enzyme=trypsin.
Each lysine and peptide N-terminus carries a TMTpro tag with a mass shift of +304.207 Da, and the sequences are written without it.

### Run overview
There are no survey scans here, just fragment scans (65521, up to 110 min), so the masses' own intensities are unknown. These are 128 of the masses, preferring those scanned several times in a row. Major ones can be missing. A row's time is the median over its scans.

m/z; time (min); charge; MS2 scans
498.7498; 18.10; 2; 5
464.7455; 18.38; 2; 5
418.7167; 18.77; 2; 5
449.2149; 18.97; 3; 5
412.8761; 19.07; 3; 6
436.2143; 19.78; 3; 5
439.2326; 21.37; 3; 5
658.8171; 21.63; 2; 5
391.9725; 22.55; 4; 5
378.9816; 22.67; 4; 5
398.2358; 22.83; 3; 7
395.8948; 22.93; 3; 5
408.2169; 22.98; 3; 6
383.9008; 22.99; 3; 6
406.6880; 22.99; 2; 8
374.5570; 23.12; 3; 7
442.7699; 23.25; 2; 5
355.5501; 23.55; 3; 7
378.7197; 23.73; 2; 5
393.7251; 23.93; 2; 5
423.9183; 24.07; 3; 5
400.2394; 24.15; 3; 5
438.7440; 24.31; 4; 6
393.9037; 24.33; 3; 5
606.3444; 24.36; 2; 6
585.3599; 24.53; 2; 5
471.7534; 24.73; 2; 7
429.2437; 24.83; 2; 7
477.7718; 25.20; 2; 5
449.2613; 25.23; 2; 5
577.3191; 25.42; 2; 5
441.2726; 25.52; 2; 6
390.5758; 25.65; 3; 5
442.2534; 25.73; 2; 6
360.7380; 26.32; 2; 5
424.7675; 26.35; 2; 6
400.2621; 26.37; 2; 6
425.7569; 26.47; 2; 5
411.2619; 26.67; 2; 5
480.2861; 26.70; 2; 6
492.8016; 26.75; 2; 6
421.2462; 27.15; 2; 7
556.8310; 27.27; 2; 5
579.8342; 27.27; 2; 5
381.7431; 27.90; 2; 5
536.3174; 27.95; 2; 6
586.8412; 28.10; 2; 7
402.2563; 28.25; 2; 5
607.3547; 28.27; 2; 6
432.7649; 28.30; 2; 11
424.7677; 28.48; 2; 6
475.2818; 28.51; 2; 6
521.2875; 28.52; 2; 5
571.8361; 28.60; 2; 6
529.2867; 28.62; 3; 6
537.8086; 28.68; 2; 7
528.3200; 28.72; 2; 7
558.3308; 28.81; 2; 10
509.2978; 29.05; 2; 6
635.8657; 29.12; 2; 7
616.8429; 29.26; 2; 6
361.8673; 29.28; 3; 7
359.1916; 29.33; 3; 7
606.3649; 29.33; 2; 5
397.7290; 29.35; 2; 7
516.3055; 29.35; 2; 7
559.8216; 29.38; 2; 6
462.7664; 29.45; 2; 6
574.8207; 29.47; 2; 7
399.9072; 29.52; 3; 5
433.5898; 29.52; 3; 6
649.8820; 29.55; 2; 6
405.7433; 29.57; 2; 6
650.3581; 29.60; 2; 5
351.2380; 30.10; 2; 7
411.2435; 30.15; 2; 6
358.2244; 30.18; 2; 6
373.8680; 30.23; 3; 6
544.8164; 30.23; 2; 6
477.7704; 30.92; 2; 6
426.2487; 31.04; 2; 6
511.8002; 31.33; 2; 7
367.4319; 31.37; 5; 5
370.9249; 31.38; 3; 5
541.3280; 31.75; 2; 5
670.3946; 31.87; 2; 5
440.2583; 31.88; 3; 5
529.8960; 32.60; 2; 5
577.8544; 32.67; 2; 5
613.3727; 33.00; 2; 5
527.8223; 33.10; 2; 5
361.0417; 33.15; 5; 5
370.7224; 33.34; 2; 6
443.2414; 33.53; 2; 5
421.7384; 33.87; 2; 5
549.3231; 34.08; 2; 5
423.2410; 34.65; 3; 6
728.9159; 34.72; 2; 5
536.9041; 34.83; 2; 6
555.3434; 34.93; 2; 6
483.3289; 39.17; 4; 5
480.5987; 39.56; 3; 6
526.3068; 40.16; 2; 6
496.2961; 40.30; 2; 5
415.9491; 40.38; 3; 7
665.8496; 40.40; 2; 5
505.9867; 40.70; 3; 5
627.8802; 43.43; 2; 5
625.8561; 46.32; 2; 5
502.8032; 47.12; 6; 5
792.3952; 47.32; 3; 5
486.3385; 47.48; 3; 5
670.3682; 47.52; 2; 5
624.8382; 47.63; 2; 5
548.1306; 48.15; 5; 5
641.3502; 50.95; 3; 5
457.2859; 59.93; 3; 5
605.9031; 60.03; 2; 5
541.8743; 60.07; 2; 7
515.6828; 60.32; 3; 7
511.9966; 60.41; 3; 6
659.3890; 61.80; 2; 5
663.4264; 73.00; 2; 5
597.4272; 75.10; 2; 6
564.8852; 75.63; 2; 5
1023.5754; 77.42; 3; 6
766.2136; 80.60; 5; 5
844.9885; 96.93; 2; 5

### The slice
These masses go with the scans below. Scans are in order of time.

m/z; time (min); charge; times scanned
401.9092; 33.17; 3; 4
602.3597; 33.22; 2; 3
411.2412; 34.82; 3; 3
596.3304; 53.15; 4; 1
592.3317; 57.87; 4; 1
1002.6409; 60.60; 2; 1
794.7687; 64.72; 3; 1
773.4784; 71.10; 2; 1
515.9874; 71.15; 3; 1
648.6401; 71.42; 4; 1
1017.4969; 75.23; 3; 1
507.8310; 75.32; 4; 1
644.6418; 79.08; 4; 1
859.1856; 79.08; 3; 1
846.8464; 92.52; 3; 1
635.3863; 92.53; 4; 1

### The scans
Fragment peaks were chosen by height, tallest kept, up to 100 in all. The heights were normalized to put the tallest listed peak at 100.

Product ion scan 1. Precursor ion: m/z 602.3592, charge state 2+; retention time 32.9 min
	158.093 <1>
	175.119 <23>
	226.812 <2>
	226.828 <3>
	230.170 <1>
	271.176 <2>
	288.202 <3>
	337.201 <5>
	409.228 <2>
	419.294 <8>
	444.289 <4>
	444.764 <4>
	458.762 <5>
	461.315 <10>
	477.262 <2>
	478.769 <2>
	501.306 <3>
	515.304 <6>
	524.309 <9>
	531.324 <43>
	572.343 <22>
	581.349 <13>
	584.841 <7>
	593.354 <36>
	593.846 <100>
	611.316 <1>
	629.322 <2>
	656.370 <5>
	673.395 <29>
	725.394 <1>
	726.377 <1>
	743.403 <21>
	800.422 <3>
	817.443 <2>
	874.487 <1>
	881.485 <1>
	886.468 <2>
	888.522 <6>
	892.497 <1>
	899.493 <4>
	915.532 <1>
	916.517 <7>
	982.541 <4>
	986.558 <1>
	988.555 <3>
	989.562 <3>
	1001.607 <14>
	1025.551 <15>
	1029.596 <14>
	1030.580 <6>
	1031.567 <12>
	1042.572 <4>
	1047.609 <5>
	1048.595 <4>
Assignments:
175.119  y1 +R
288.202  y2 +I
531.324  y5 +GSV
743.403  y7 +PD
461.315  b1 +R
673.395  b3 +PD
817.443  b5 +GS
409.228  b5 2+
916.517  b6 +V
458.762  b6 2+
1029.596  b7 +I
515.304  b7 2+
158.093  y1-NH3
271.176  y2-NH3
629.322  y6-NH3
725.394  y7-H2O
726.377  y7-NH3
656.370  b3-NH3
800.422  b5-NH3
899.493  b6-NH3
888.522  a6
1001.607  a7
593.354  parent-H2O 2+
593.846  parent-NH3 2+
Peptide candidates:
1. RPDGSVIR (confidence 99%)

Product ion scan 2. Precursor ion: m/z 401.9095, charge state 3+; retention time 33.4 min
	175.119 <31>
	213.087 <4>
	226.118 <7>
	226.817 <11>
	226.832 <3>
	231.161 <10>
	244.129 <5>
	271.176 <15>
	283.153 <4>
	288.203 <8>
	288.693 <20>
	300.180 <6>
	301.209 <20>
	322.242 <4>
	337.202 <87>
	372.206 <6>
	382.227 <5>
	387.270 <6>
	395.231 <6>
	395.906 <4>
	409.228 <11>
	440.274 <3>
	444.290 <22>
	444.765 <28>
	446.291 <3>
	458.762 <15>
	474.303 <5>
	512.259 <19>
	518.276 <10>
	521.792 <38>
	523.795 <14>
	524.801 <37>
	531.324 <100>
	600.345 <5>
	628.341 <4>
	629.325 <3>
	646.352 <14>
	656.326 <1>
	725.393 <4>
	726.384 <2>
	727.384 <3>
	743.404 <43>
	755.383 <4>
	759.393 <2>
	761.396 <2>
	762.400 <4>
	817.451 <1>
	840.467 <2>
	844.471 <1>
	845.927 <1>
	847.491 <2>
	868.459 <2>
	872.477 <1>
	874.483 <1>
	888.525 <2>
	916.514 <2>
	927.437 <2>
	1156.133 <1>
Same neutral mass as scan 1, at another charge. The peaks in common include scan 1's b5, b5 2+, b6, b6 2+, y1, y2, y5 and y7.
Assignments:
175.119  y1 +R
288.203  y2 +I
387.270  y3 +V
474.303  y4 +S
531.324  y5 +G
646.352  y6 +D
743.404  y7 +P
372.206  y7 2+
231.161  b1 2+ +R
337.202  b3 2+ +PD
817.451  b5 +GS
409.228  b5 2+
916.514  b6 +V
458.762  b6 2+
271.176  y2-NH3
628.341  y6-H2O
629.325  y6-NH3
725.393  y7-H2O
726.384  y7-NH3
888.525  a6
395.906  parent-H2O 3+
213.087  int(PD)
226.118  int(GSV-H2O)
244.129  int(GSV)
Peptide candidates:
1. RPDGSVIR (confidence 99%)

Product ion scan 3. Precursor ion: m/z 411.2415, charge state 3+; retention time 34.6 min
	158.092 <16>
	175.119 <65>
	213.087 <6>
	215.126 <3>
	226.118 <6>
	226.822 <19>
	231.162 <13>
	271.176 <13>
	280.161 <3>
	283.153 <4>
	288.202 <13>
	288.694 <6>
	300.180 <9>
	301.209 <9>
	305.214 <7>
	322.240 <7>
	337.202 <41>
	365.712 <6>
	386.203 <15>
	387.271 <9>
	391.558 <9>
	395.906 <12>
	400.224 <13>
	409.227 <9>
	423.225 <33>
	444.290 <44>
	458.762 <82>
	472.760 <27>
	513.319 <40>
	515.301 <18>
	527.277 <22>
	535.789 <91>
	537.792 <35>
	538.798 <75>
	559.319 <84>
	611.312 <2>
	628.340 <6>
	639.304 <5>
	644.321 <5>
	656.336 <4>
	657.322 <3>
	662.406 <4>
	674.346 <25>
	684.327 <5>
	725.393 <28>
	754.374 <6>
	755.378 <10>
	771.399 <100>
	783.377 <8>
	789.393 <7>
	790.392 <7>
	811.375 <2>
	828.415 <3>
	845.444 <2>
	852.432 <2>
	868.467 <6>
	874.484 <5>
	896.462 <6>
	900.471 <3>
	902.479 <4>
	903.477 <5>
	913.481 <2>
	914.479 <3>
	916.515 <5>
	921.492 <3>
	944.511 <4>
Relative to scan 2, the neutral mass is about 28.00 Da heavier. Recurring here: that scan's b1 2+, b3 2+, y1, y2 and y3. Shifted by that mass, divided by the ion's charge: scan 2's b5 to 845.444, b5 2+ to 423.225, b6 to 944.511, b6 2+ to 472.760, y5 to 559.319.
Assignments:
175.119  y1 +R
288.202  y2 +I
387.271  y3 +V
559.319  y5 +GS(+27.99)
280.161  y5 2+
674.346  y6 +D
771.399  y7 +P
386.203  y7 2+
231.162  b1 2+ +R
337.202  b3 2+ +PD
365.712  b4 2+ +G
845.444  b5 +S(+27.99)
423.225  b5 2+
944.511  b6 +V
472.760  b6 2+
158.092  y1-NH3
271.176  y2-NH3
656.336  y6-H2O
657.322  y6-NH3
754.374  y7-NH3
828.415  b5-NH3
916.515  a6
213.087  int(PD)
305.214  cleaved tag
Peptide candidates:
1. RPDGS(+27.99)VIR (confidence 90%)

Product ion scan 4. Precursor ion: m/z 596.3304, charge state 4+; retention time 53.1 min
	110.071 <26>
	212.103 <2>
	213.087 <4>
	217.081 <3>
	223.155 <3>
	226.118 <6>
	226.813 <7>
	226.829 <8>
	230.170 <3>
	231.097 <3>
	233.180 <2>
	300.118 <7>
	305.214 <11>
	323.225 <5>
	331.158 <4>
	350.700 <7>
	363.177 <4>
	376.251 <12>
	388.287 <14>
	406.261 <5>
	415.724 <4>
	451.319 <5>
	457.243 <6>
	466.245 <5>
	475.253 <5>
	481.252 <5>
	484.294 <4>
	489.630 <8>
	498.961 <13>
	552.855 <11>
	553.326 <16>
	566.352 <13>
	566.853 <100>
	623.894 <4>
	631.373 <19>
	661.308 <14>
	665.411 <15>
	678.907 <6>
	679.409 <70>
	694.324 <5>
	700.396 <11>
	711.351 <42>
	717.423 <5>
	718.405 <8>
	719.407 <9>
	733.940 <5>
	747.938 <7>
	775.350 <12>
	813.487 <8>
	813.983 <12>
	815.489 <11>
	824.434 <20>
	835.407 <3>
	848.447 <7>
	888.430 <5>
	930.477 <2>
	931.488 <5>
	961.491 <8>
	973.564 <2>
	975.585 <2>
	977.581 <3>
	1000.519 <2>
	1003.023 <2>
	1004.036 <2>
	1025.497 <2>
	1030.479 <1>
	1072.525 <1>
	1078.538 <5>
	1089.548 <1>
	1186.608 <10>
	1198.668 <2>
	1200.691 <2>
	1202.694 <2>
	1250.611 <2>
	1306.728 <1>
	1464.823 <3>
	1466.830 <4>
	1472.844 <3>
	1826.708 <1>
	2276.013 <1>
Assignments:
661.308  y5
331.158  y5 2+
775.350  y6 +N
888.430  y7 +I
1025.497  y8 +H
1250.611  y10 +PQ
406.261  b1 +T
553.326  b2 +F
700.396  b3 +F
566.853  b4 2+ +K
679.409  b6 2+ +PQ
747.938  b7 2+ +H
498.961  b7 3+
711.351  y6-CH4SO
824.434  y7-CH4SO
961.491  y8-CH4SO
1089.548  y9-CH4SO
1186.608  y10-CH4SO
212.103  int(NP)
226.118  int(PQ)
363.177  int(PQH)
110.071  Imm-H
305.214  cleaved tag
Peptide candidates:
1. TFFKPQHINPNQM(+15.99)R (confidence 99%)

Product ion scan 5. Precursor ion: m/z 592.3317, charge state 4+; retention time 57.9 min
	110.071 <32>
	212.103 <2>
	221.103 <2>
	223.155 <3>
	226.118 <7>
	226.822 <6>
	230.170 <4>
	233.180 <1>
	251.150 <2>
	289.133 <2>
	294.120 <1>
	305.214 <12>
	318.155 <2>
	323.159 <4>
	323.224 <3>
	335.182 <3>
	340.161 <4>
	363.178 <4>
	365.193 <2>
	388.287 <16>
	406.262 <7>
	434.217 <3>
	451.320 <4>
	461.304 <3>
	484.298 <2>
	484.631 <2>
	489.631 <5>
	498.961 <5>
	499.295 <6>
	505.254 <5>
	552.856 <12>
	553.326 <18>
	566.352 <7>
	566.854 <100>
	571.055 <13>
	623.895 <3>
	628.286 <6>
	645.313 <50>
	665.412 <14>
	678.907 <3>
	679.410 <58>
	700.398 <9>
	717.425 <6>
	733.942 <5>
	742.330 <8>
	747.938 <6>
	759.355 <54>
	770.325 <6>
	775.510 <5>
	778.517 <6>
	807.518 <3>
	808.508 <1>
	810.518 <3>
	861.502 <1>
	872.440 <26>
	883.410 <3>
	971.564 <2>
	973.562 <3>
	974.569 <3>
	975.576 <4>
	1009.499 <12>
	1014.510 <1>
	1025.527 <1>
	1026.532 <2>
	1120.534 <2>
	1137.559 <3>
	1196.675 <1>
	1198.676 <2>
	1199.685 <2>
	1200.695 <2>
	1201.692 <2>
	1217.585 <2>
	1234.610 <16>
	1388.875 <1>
Relative to scan 4, the neutral mass is about 15.99 Da lighter. Recurring here: scan 4's b1, b2, b3, b4 2+, b6 2+, b7 2+ and b7 3+. Moved by the same mass, divided by the ion's charge: scan 4's y5 to 645.313, y5 2+ to 323.159, y6 to 759.355, y7 to 872.440, y8 to 1009.499.
Assignments:
434.217  y3 +QMR
645.313  y5 +PN
323.159  y5 2+
759.355  y6 +N
872.440  y7 +I
1009.499  y8 +H
505.254  y8 2+
1137.559  y9 +Q
1234.610  y10 +P
406.262  b1 +T
553.326  b2 +F
700.398  b3 +F
566.854  b4 2+ +K
679.410  b6 2+ +PQ
747.938  b7 2+ +H
498.961  b7 3+
861.502  b9 2+ +IN
289.133  y2-NH3
628.286  y5-NH3
742.330  y6-NH3
1120.534  y9-NH3
1217.585  y10-NH3
212.103  int(NP)
223.155  int(HI-CO)
226.118  int(PQ)
251.150  int(HI)
340.161  int(PNQ)
363.178  int(PQH)
365.193  int(HIN)
110.071  Imm-H
305.214  cleaved tag
499.295  b7 3+ isotope
Peptide candidates:
1. TFFKPQHINPNQMR (confidence 99%)

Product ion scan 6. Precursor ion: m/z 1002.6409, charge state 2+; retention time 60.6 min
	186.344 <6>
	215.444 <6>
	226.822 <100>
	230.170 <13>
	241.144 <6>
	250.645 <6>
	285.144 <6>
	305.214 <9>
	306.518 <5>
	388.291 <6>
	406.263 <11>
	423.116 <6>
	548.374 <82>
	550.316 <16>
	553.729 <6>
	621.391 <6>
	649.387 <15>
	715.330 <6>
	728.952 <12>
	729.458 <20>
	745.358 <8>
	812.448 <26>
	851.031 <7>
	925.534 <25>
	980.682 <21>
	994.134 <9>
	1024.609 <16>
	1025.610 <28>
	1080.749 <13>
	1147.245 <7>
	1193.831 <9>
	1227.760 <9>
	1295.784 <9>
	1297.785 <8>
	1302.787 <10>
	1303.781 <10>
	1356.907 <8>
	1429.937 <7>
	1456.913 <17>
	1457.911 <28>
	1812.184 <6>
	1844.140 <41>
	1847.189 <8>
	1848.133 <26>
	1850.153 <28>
Assignments:
548.374  y2 +PK
980.682  y3 +K
406.263  b1 +T
550.316  b3 +GS
649.387  b4 +V
812.448  b5 +Y
925.534  b6 +I
1024.609  b7 +V
1456.913  b8 +K
728.952  b8 2+
621.391  a4
994.134  parent-NH3 2+
305.214  cleaved tag
729.458  b8 2+ isotope
1457.911  b8 isotope
Peptide candidates:
1. TGSVYIVKPK (confidence 99%)

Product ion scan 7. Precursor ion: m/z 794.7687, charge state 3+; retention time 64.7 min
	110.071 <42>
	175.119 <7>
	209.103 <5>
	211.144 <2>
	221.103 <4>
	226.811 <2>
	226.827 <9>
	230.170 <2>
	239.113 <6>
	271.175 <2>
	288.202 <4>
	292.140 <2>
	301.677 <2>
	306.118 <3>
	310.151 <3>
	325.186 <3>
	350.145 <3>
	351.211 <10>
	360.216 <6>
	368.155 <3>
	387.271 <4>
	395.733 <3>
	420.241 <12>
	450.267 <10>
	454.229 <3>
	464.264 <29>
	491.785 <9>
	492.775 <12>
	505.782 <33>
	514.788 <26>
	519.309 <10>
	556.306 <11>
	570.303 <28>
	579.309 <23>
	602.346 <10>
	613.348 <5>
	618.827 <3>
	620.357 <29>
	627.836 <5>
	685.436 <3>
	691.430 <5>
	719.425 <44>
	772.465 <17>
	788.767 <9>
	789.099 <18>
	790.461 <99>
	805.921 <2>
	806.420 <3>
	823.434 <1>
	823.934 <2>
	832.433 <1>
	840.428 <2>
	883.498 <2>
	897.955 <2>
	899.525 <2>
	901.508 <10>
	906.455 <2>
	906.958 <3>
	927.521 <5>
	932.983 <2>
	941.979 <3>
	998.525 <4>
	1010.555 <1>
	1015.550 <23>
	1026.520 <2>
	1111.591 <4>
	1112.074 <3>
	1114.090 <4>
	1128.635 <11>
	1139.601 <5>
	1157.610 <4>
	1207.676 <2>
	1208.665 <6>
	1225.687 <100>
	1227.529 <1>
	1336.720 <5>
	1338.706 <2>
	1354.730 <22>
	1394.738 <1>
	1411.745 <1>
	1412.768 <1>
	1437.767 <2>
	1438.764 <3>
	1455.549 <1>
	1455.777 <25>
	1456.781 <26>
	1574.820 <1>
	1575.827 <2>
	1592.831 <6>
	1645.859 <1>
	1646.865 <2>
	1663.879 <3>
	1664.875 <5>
Assignments:
175.119  y1 +R
288.202  y2 +L
387.271  y3 +V
685.436  y6 +NAL
772.465  y7 +S
901.508  y8 +E
1015.550  y9 +N
1128.635  y10 +L
1225.687  y11 +P
613.348  y11 2+
1354.730  y12 +E
1455.777  y13 +T
1592.831  y14 +H
1663.879  y15 +A
832.433  y15 2+
420.241  b1 +D
519.309  b2 +V
620.357  b3 +T
719.425  b4 +V
790.461  b5 +A
927.521  b6 +H
464.264  b6 2+
514.788  b7 2+ +T
1157.610  b8 +E
579.309  b8 2+
627.836  b9 2+ +P
805.921  b12 2+ +LNE
906.455  b14 2+ +SN
941.979  b15 2+ +A
998.525  b16 2+ +L
271.175  y2-NH3
883.498  y8-H2O
556.306  y10-NH3 2+
1207.676  y11-H2O
1208.665  y11-NH3
1336.720  y12-H2O
1437.767  y13-H2O
1574.820  y14-H2O
1645.859  y15-H2O
823.434  y15-H2O 2+
823.934  y15-NH3 2+
602.346  b3-H2O
1010.555  b7-H2O
505.782  b7-H2O 2+
1139.601  b8-H2O
570.303  b8-H2O 2+
618.827  b9-H2O 2+
840.428  b13-H2O 2+
691.430  a4
899.525  a6
788.767  parent-H2O 3+
789.099  parent-NH3 3+
209.103  int(AH)
211.144  int(PL)
221.103  int(HT-H2O)
239.113  int(HT)
292.140  int(AHT-H2O)
310.151  int(AHT)
325.186  int(PLN)
350.145  int(HTE-H2O)
368.155  int(HTE)
454.229  int(EPLN)
110.071  Imm-H
806.420  b12 2+ isotope
906.958  b14 2+ isotope
1438.764  y13-H2O isotope
1456.781  y13 isotope
1575.827  y14-H2O isotope
1646.865  y15-H2O isotope
1664.875  y15 isotope
Peptide candidates:
1. DVTVAHTEPLNESNALVLR (confidence 99%)

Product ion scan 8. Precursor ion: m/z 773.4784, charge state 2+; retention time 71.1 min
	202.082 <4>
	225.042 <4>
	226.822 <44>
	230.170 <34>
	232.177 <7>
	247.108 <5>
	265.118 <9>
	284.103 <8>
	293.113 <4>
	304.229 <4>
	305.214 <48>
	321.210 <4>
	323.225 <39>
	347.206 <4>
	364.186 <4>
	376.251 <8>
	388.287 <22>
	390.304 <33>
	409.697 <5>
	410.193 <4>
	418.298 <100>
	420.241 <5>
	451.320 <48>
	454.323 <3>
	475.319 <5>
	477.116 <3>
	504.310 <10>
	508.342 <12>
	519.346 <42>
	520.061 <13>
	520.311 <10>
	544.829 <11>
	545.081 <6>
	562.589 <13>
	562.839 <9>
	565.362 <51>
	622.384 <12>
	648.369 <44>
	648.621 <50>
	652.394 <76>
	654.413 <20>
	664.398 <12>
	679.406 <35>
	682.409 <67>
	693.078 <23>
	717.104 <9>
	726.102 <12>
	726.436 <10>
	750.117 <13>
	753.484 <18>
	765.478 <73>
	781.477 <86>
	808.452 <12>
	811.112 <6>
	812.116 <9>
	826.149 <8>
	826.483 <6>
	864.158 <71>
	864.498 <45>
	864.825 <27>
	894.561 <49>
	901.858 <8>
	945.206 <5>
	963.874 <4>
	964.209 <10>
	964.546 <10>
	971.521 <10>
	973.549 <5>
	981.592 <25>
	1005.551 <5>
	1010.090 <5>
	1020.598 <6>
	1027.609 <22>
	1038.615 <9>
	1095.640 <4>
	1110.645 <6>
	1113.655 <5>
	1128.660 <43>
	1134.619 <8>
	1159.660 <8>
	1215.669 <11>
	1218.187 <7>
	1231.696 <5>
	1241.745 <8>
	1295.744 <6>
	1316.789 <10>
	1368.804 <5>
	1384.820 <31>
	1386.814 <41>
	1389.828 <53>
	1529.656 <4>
Assignments:
451.320  y1 +K
508.342  y2 +G
565.362  y3 +G
652.394  y4 +S
765.478  y5 +I
1027.609  y7 +YV
1128.660  y8 +T
418.298  b1 +I
519.346  b2 +T
682.409  b3 +Y
781.477  b4 +V
894.561  b5 +I
981.592  b6 +S
1038.615  b7 +G
1095.640  b8 +G
1110.645  y8-H2O
664.398  b3-H2O
1020.598  b7-H2O
390.304  a1
654.413  a3
753.484  a4
202.082  int(SGG)
247.108  int(TY-H2O)
265.118  int(TY)
364.186  int(TYV)
305.214  cleaved tag
Peptide candidates:
1. ITYVISGGK (confidence 99%)

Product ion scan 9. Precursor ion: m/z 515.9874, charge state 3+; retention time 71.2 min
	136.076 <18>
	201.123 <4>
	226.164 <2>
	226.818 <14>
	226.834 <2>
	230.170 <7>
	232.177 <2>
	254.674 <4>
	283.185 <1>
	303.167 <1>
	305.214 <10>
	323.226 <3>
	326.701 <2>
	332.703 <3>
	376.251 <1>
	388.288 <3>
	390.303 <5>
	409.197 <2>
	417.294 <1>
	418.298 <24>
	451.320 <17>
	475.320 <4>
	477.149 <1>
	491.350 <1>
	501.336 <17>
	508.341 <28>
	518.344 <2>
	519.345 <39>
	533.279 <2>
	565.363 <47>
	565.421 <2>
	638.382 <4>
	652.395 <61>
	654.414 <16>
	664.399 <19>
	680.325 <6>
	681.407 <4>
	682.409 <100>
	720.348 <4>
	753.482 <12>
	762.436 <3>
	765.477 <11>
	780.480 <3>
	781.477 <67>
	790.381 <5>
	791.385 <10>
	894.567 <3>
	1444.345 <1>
Same neutral mass as scan 8, at another charge and at about the same time. Recurring here: that scan's b3, b4, b5, y1, y2, y3, y4 and y5.
Assignments:
451.320  y1 +K
226.164  y1 2+
508.341  y2 +G
254.674  y2 2+
565.363  y3 +G
283.185  y3 2+
652.395  y4 +S
326.701  y4 2+
765.477  y5 +I
418.298  b1 +I
519.345  b2 +T
682.409  b3 +Y
781.477  b4 +V
894.567  b5 +I
501.336  b2-H2O
664.399  b3-H2O
390.303  a1
491.350  a2
654.414  a3
753.482  a4
201.123  int(IS)
136.076  Imm-Y
305.214  cleaved tag
Peptide candidates:
1. ITYVISGGK (confidence 99%)

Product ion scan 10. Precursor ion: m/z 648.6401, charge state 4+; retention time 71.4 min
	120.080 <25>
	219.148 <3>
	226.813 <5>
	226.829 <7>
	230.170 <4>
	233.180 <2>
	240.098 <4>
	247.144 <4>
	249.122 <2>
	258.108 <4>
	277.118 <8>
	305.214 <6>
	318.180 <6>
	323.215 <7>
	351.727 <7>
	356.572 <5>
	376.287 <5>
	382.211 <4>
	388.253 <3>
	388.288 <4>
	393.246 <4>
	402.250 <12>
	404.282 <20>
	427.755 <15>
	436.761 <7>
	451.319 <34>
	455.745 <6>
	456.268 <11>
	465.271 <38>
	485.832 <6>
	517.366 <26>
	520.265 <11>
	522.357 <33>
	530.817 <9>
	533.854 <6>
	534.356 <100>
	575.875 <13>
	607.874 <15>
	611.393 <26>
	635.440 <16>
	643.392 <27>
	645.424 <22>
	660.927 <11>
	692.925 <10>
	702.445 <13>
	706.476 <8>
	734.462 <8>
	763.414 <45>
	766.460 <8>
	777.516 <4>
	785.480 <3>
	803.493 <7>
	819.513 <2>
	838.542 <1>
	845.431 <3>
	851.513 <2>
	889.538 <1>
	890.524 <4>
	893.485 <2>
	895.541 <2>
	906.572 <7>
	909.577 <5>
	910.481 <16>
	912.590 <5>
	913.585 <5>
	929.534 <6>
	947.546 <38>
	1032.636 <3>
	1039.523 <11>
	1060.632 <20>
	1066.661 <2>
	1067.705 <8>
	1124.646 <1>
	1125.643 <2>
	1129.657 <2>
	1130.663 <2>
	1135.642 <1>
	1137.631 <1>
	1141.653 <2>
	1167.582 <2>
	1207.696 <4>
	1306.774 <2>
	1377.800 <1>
Assignments:
451.319  y1 +K
485.832  y3 2+ +SK
1067.705  y4 +P
534.356  y4 2+
356.572  y4 3+
607.874  y5 2+ +M(+15.99)
643.392  y6 2+ +A
692.925  y7 2+ +V
766.460  y8 2+ +F
851.513  y10 2+ +GL
404.282  b1 +V
517.366  b2 +I
645.424  b3 +Q
702.445  b4 +G
803.493  b5 +T
890.524  b6 +S
947.546  b7 +G
1060.632  b8 +L
1207.696  b9 +F
1306.774  b10 +V
1377.800  b11 +A
575.875  y5-CH4SO 2+
611.393  y6-CH4SO 2+
660.927  y7-CH4SO 2+
734.462  y8-CH4SO 2+
819.513  y10-CH4SO 2+
785.480  b5-H2O
929.534  b7-H2O
376.287  a1
1032.636  a8
219.148  int(FV-CO)
247.144  int(FV)
318.180  int(GLF)
120.080  Imm-F
305.214  cleaved tag
Peptide candidates:
1. VIQGTSGLFVAM(+15.99)PSKK (confidence 99%)
Likely also present: ESLEFEQAALAK, 3+, precursor 648.70. Ions: y2 522.357, y3 635.440, y4 706.476, b4 763.414, y5 777.516, b5 910.481, b6 1039.523, b7 1167.582

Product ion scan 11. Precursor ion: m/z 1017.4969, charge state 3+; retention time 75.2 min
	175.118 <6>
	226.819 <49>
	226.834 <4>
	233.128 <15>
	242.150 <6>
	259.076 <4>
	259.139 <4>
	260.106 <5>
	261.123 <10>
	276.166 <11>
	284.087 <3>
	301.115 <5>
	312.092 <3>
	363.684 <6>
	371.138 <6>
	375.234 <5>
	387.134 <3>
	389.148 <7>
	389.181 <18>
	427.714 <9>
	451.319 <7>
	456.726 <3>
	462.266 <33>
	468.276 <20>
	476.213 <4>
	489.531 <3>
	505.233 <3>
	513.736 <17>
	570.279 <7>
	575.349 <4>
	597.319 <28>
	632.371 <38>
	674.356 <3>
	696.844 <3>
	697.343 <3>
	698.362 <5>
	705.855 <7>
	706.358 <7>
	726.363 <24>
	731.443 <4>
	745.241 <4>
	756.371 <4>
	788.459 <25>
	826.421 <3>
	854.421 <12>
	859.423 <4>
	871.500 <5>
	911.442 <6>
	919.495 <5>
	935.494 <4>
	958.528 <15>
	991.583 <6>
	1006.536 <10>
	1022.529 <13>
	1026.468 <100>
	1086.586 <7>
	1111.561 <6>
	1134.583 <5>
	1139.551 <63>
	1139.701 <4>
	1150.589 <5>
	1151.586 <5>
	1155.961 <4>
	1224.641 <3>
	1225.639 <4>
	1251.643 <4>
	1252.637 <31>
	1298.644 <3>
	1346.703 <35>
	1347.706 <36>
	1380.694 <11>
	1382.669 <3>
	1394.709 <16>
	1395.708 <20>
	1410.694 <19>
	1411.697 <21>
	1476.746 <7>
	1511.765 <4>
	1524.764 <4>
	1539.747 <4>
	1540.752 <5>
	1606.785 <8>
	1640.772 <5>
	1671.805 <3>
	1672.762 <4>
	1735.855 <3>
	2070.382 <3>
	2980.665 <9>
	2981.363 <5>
Assignments:
175.118  y1 +R
276.166  y2 +T
375.234  y3 +V
462.266  y4 +S
575.349  y5 +I
632.371  y6 +G
731.443  y7 +V
788.459  y8 +G
935.494  y9 +M(+15.99)
1022.529  y10 +S
1150.589  y11 +Q
1410.694  y13 +PY
705.855  y13 2+
1539.747  y14 +E
468.276  b1 +Y
597.319  b2 +E
726.363  b3 +E
854.421  b4 +Q
911.442  b5 +G
1026.468  b6 +D
1139.551  b7 +L
1252.637  b8 +I
1380.694  b9 +Q
1640.772  b11 +ME
259.139  y2-NH3
871.500  y9-CH4SO
958.528  y10-CH4SO
1086.586  y11-CH4SO
1346.703  y13-CH4SO
696.844  y13-H2O 2+
697.343  y13-NH3 2+
1606.785  y15-CH4SO
698.362  a3
826.421  a4
1111.561  a7
1224.641  a8
233.128  int(PY-CO)
242.150  int(IQ)
260.106  int(QM)
261.123  int(PY)
301.115  int(QGD)
371.138  int(QME-H2O)
389.148  int(QME)
389.181  int(PYQ)
476.213  int(PYQS)
706.358  y13 2+ isotope
1151.586  y11 isotope
1225.639  a8 isotope
1347.706  y13-CH4SO isotope
1411.697  y13 isotope
1540.752  y14 isotope
Peptide candidates:
1. YEEQGDLIQMEPYQSM(+15.99)GVGISVTR (confidence 99%)

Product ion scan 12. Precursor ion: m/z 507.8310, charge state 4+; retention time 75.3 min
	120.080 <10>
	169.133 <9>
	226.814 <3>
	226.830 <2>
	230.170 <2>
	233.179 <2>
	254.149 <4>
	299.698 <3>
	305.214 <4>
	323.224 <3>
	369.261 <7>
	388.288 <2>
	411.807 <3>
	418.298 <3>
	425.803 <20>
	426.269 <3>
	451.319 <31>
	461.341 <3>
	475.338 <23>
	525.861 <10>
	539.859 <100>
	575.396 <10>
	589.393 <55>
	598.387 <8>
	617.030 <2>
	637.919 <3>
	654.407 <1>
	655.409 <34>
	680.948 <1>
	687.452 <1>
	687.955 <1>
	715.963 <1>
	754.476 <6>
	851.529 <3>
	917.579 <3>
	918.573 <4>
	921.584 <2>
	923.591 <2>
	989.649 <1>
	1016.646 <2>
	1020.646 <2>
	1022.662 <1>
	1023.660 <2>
Assignments:
451.319  y1 +K
598.387  y2 +F
299.698  y2 2+
655.409  y3 +G
754.476  y4 +V
851.529  y5 +P
426.269  y5 2+
369.261  b1 2+ +K
425.803  b2 2+ +L
475.338  b3 2+ +V
539.859  b4 2+ +E
589.393  b5 2+ +V
637.919  b6 2+ +P
687.452  b7 2+ +V
715.963  b8 2+ +G
254.149  int(PVG)
120.080  Imm-F
305.214  cleaved tag
687.955  b7 2+ isotope
Peptide candidates:
1. KLVEVPVGFK (confidence 99%)

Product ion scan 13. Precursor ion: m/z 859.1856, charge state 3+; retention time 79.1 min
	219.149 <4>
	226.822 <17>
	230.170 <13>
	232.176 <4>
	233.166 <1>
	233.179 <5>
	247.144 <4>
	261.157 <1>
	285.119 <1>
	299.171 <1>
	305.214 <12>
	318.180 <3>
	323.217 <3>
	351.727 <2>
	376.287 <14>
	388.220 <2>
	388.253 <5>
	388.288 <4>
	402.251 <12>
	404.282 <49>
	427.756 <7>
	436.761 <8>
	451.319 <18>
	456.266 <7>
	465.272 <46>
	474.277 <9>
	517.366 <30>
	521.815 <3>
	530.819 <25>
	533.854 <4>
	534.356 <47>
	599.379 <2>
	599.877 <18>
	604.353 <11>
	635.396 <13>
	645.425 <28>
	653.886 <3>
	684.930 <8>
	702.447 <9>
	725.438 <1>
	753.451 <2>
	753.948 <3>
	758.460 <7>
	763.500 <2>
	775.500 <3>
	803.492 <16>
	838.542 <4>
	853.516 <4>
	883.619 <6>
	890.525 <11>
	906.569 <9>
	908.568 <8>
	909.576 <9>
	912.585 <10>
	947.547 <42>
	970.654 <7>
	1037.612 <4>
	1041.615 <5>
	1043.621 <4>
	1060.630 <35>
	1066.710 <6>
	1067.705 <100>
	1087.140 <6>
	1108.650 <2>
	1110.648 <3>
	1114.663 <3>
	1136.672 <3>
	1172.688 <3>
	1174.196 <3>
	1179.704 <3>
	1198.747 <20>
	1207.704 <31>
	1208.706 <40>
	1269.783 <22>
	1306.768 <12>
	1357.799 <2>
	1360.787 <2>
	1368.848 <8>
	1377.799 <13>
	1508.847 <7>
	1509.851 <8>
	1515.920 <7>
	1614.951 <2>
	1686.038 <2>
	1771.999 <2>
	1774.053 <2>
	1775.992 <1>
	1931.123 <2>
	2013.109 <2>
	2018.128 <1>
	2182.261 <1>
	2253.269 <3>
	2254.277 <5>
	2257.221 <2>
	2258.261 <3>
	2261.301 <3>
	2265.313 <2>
Relative to scan 10, the neutral mass is about 16.00 Da lighter. Recurring here: that scan's b7, b8, b9, b10, b11, y1, y4 and y4 2+. Shifted by that mass, divided by the ion's charge: that scan's y5 2+ to 599.877, y6 2+ to 635.396, y7 2+ to 684.930, y8 2+ to 758.460.
Assignments:
451.319  y1 +K
883.619  y2 +K
970.654  y3 +S
1067.705  y4 +P
534.356  y4 2+
1198.747  y5 +M
599.877  y5 2+
1269.783  y6 +A
635.396  y6 2+
1368.848  y7 +V
684.930  y7 2+
1515.920  y8 +F
758.460  y8 2+
1686.038  y10 +GL
1931.123  y13 +GTS
404.282  b1 +V
517.366  b2 +I
645.425  b3 +Q
702.447  b4 +G
803.492  b5 +T
890.525  b6 +S
947.547  b7 +G
1060.630  b8 +L
1207.704  b9 +F
1306.768  b10 +V
1377.799  b11 +A
1508.847  b12 +M
1360.787  b11-NH3
376.287  a1
775.500  a5
1179.704  a9
853.516  parent-NH3 3+
219.149  int(FV-CO)
233.166  int(LF-CO)
247.144  int(FV)
261.157  int(LF)
299.171  int(IQG)
318.180  int(GLF)
305.214  cleaved tag
1208.706  b9 isotope
1509.851  b12 isotope
Peptide candidates:
1. VIQGTSGLFVAMPSKK (confidence 99%)

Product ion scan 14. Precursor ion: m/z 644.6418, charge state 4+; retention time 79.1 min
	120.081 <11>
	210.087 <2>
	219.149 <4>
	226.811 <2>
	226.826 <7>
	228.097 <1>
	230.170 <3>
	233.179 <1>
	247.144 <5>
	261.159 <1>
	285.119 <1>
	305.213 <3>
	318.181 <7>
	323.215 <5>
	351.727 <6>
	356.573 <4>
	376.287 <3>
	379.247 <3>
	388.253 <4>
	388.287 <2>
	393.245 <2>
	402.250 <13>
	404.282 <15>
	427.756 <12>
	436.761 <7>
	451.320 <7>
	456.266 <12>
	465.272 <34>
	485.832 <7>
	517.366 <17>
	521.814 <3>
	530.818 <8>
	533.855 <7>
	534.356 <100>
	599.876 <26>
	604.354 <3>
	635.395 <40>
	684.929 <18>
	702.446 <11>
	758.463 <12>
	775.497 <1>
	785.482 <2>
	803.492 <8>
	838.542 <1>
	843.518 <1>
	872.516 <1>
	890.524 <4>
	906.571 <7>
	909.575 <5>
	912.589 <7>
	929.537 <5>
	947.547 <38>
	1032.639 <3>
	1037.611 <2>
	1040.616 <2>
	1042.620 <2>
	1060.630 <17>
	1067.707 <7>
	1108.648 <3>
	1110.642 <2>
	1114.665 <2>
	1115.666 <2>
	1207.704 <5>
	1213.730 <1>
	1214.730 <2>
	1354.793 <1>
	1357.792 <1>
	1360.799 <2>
Same neutral mass as scan 13, in a different charge state and at about the same time. Recurring here: scan 13's b9, y1, y4, y4 2+, y5 2+, y6 2+, y7 2+ and y8 2+.
Assignments:
451.320  y1 +K
485.832  y3 2+ +SK
1067.707  y4 +P
534.356  y4 2+
356.573  y4 3+
599.876  y5 2+ +M
635.395  y6 2+ +A
684.929  y7 2+ +V
758.463  y8 2+ +F
843.518  y10 2+ +GL
404.282  b1 +V
517.366  b2 +I
702.446  b4 +QG
803.492  b5 +T
890.524  b6 +S
947.547  b7 +G
1060.630  b8 +L
1207.704  b9 +F
785.482  b5-H2O
872.516  b6-H2O
929.537  b7-H2O
1042.620  b8-H2O
376.287  a1
775.497  a5
1032.639  a8
219.149  int(FV-CO)
247.144  int(FV)
261.159  int(LF)
318.181  int(GLF)
120.081  Imm-F
305.213  cleaved tag
Peptide candidates:
1. VIQGTSGLFVAMPSKK (confidence 99%)

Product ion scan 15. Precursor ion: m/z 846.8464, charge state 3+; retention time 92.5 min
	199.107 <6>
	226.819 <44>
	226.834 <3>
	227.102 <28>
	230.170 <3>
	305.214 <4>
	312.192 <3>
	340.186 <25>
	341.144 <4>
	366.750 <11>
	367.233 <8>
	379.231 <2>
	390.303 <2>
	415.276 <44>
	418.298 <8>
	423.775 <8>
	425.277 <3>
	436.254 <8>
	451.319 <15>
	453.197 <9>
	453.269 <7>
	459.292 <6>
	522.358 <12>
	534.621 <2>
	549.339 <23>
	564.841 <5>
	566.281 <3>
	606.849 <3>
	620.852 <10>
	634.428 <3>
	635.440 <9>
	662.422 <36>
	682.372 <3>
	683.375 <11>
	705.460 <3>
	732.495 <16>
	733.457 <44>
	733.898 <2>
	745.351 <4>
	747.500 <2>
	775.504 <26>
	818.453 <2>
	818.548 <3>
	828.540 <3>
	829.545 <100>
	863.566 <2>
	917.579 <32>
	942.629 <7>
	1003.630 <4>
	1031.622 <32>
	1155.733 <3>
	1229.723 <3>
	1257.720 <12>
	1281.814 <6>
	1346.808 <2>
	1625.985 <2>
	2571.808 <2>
Assignments:
451.319  y1 +K
522.358  y2 +A
635.440  y3 +L
732.495  y4 +P
366.750  y4 2+
829.545  y5 +P
415.276  y5 2+
942.629  y6 +L
1281.814  y9 +PEI
436.254  b1 +M
549.339  b2 +I
662.422  b3 +L
733.457  b4 +A
917.579  b6 +LA
1031.622  b7 +N
1257.720  b9 +PE
828.540  b5-H2O
634.428  a3
705.460  a4
1003.630  a7
1229.723  a9
199.107  int(PE-CO)
227.102  int(PE)
340.186  int(PEI)
341.144  int(NPE)
379.231  int(PPLA)
453.197  int(PEPE)
453.269  int(PEIL)
566.281  int(PEPEI)
305.214  cleaved tag
Peptide candidates:
1. MILALANPEPEILPPLAK (confidence 99%)

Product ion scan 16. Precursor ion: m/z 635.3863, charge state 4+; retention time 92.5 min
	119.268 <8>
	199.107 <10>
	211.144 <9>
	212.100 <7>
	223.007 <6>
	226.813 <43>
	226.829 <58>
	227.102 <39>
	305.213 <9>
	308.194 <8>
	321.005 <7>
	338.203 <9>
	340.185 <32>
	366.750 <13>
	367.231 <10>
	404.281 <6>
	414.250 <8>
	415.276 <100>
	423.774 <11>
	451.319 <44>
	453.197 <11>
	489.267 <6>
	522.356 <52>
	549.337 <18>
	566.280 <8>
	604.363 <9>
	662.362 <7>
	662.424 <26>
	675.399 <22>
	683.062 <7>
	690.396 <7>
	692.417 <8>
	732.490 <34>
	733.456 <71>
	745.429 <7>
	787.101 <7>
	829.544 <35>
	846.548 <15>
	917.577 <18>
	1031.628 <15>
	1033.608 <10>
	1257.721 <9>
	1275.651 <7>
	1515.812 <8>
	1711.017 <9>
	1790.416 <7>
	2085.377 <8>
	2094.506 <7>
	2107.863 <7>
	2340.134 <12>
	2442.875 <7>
Same neutral mass as scan 15, in a different charge state and at about the same time. The peaks in common include scan 15's b7, b9, y1, y2, y4, y4 2+, y5 and y5 2+.
Assignments:
451.319  y1 +K
522.356  y2 +A
732.490  y4 +PL
366.750  y4 2+
829.544  y5 +P
415.276  y5 2+
549.337  b2 +MI
662.424  b3 +L
733.456  b4 +A
846.548  b5 +L
917.577  b6 +A
1031.628  b7 +N
1257.721  b9 +PE
199.107  int(PE-CO)
211.144  int(LP)
227.102  int(PE)
308.194  int(LPP)
340.185  int(PEI)
453.197  int(PEPE)
566.280  int(PEPEI)
305.213  cleaved tag
Peptide candidates:
1. MILALANPEPEILPPLAK (confidence 99%)

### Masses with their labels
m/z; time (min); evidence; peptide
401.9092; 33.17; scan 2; RPDGSVIR
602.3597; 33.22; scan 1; RPDGSVIR
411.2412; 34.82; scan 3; RPDGS(+27.99)VIR
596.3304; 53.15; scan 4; TFFKPQHINPNQM(+15.99)R
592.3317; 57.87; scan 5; TFFKPQHINPNQMR
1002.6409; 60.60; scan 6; TGSVYIVKPK
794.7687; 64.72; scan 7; DVTVAHTEPLNESNALVLR
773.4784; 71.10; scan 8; ITYVISGGK
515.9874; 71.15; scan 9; ITYVISGGK
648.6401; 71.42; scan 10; VIQGTSGLFVAM(+15.99)PSKK
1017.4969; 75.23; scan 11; YEEQGDLIQMEPYQSM(+15.99)GVGISVTR
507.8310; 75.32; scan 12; KLVEVPVGFK
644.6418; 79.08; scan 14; VIQGTSGLFVAMPSKK
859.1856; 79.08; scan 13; VIQGTSGLFVAMPSKK
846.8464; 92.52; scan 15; MILALANPEPEILPPLAK
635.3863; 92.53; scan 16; MILALANPEPEILPPLAK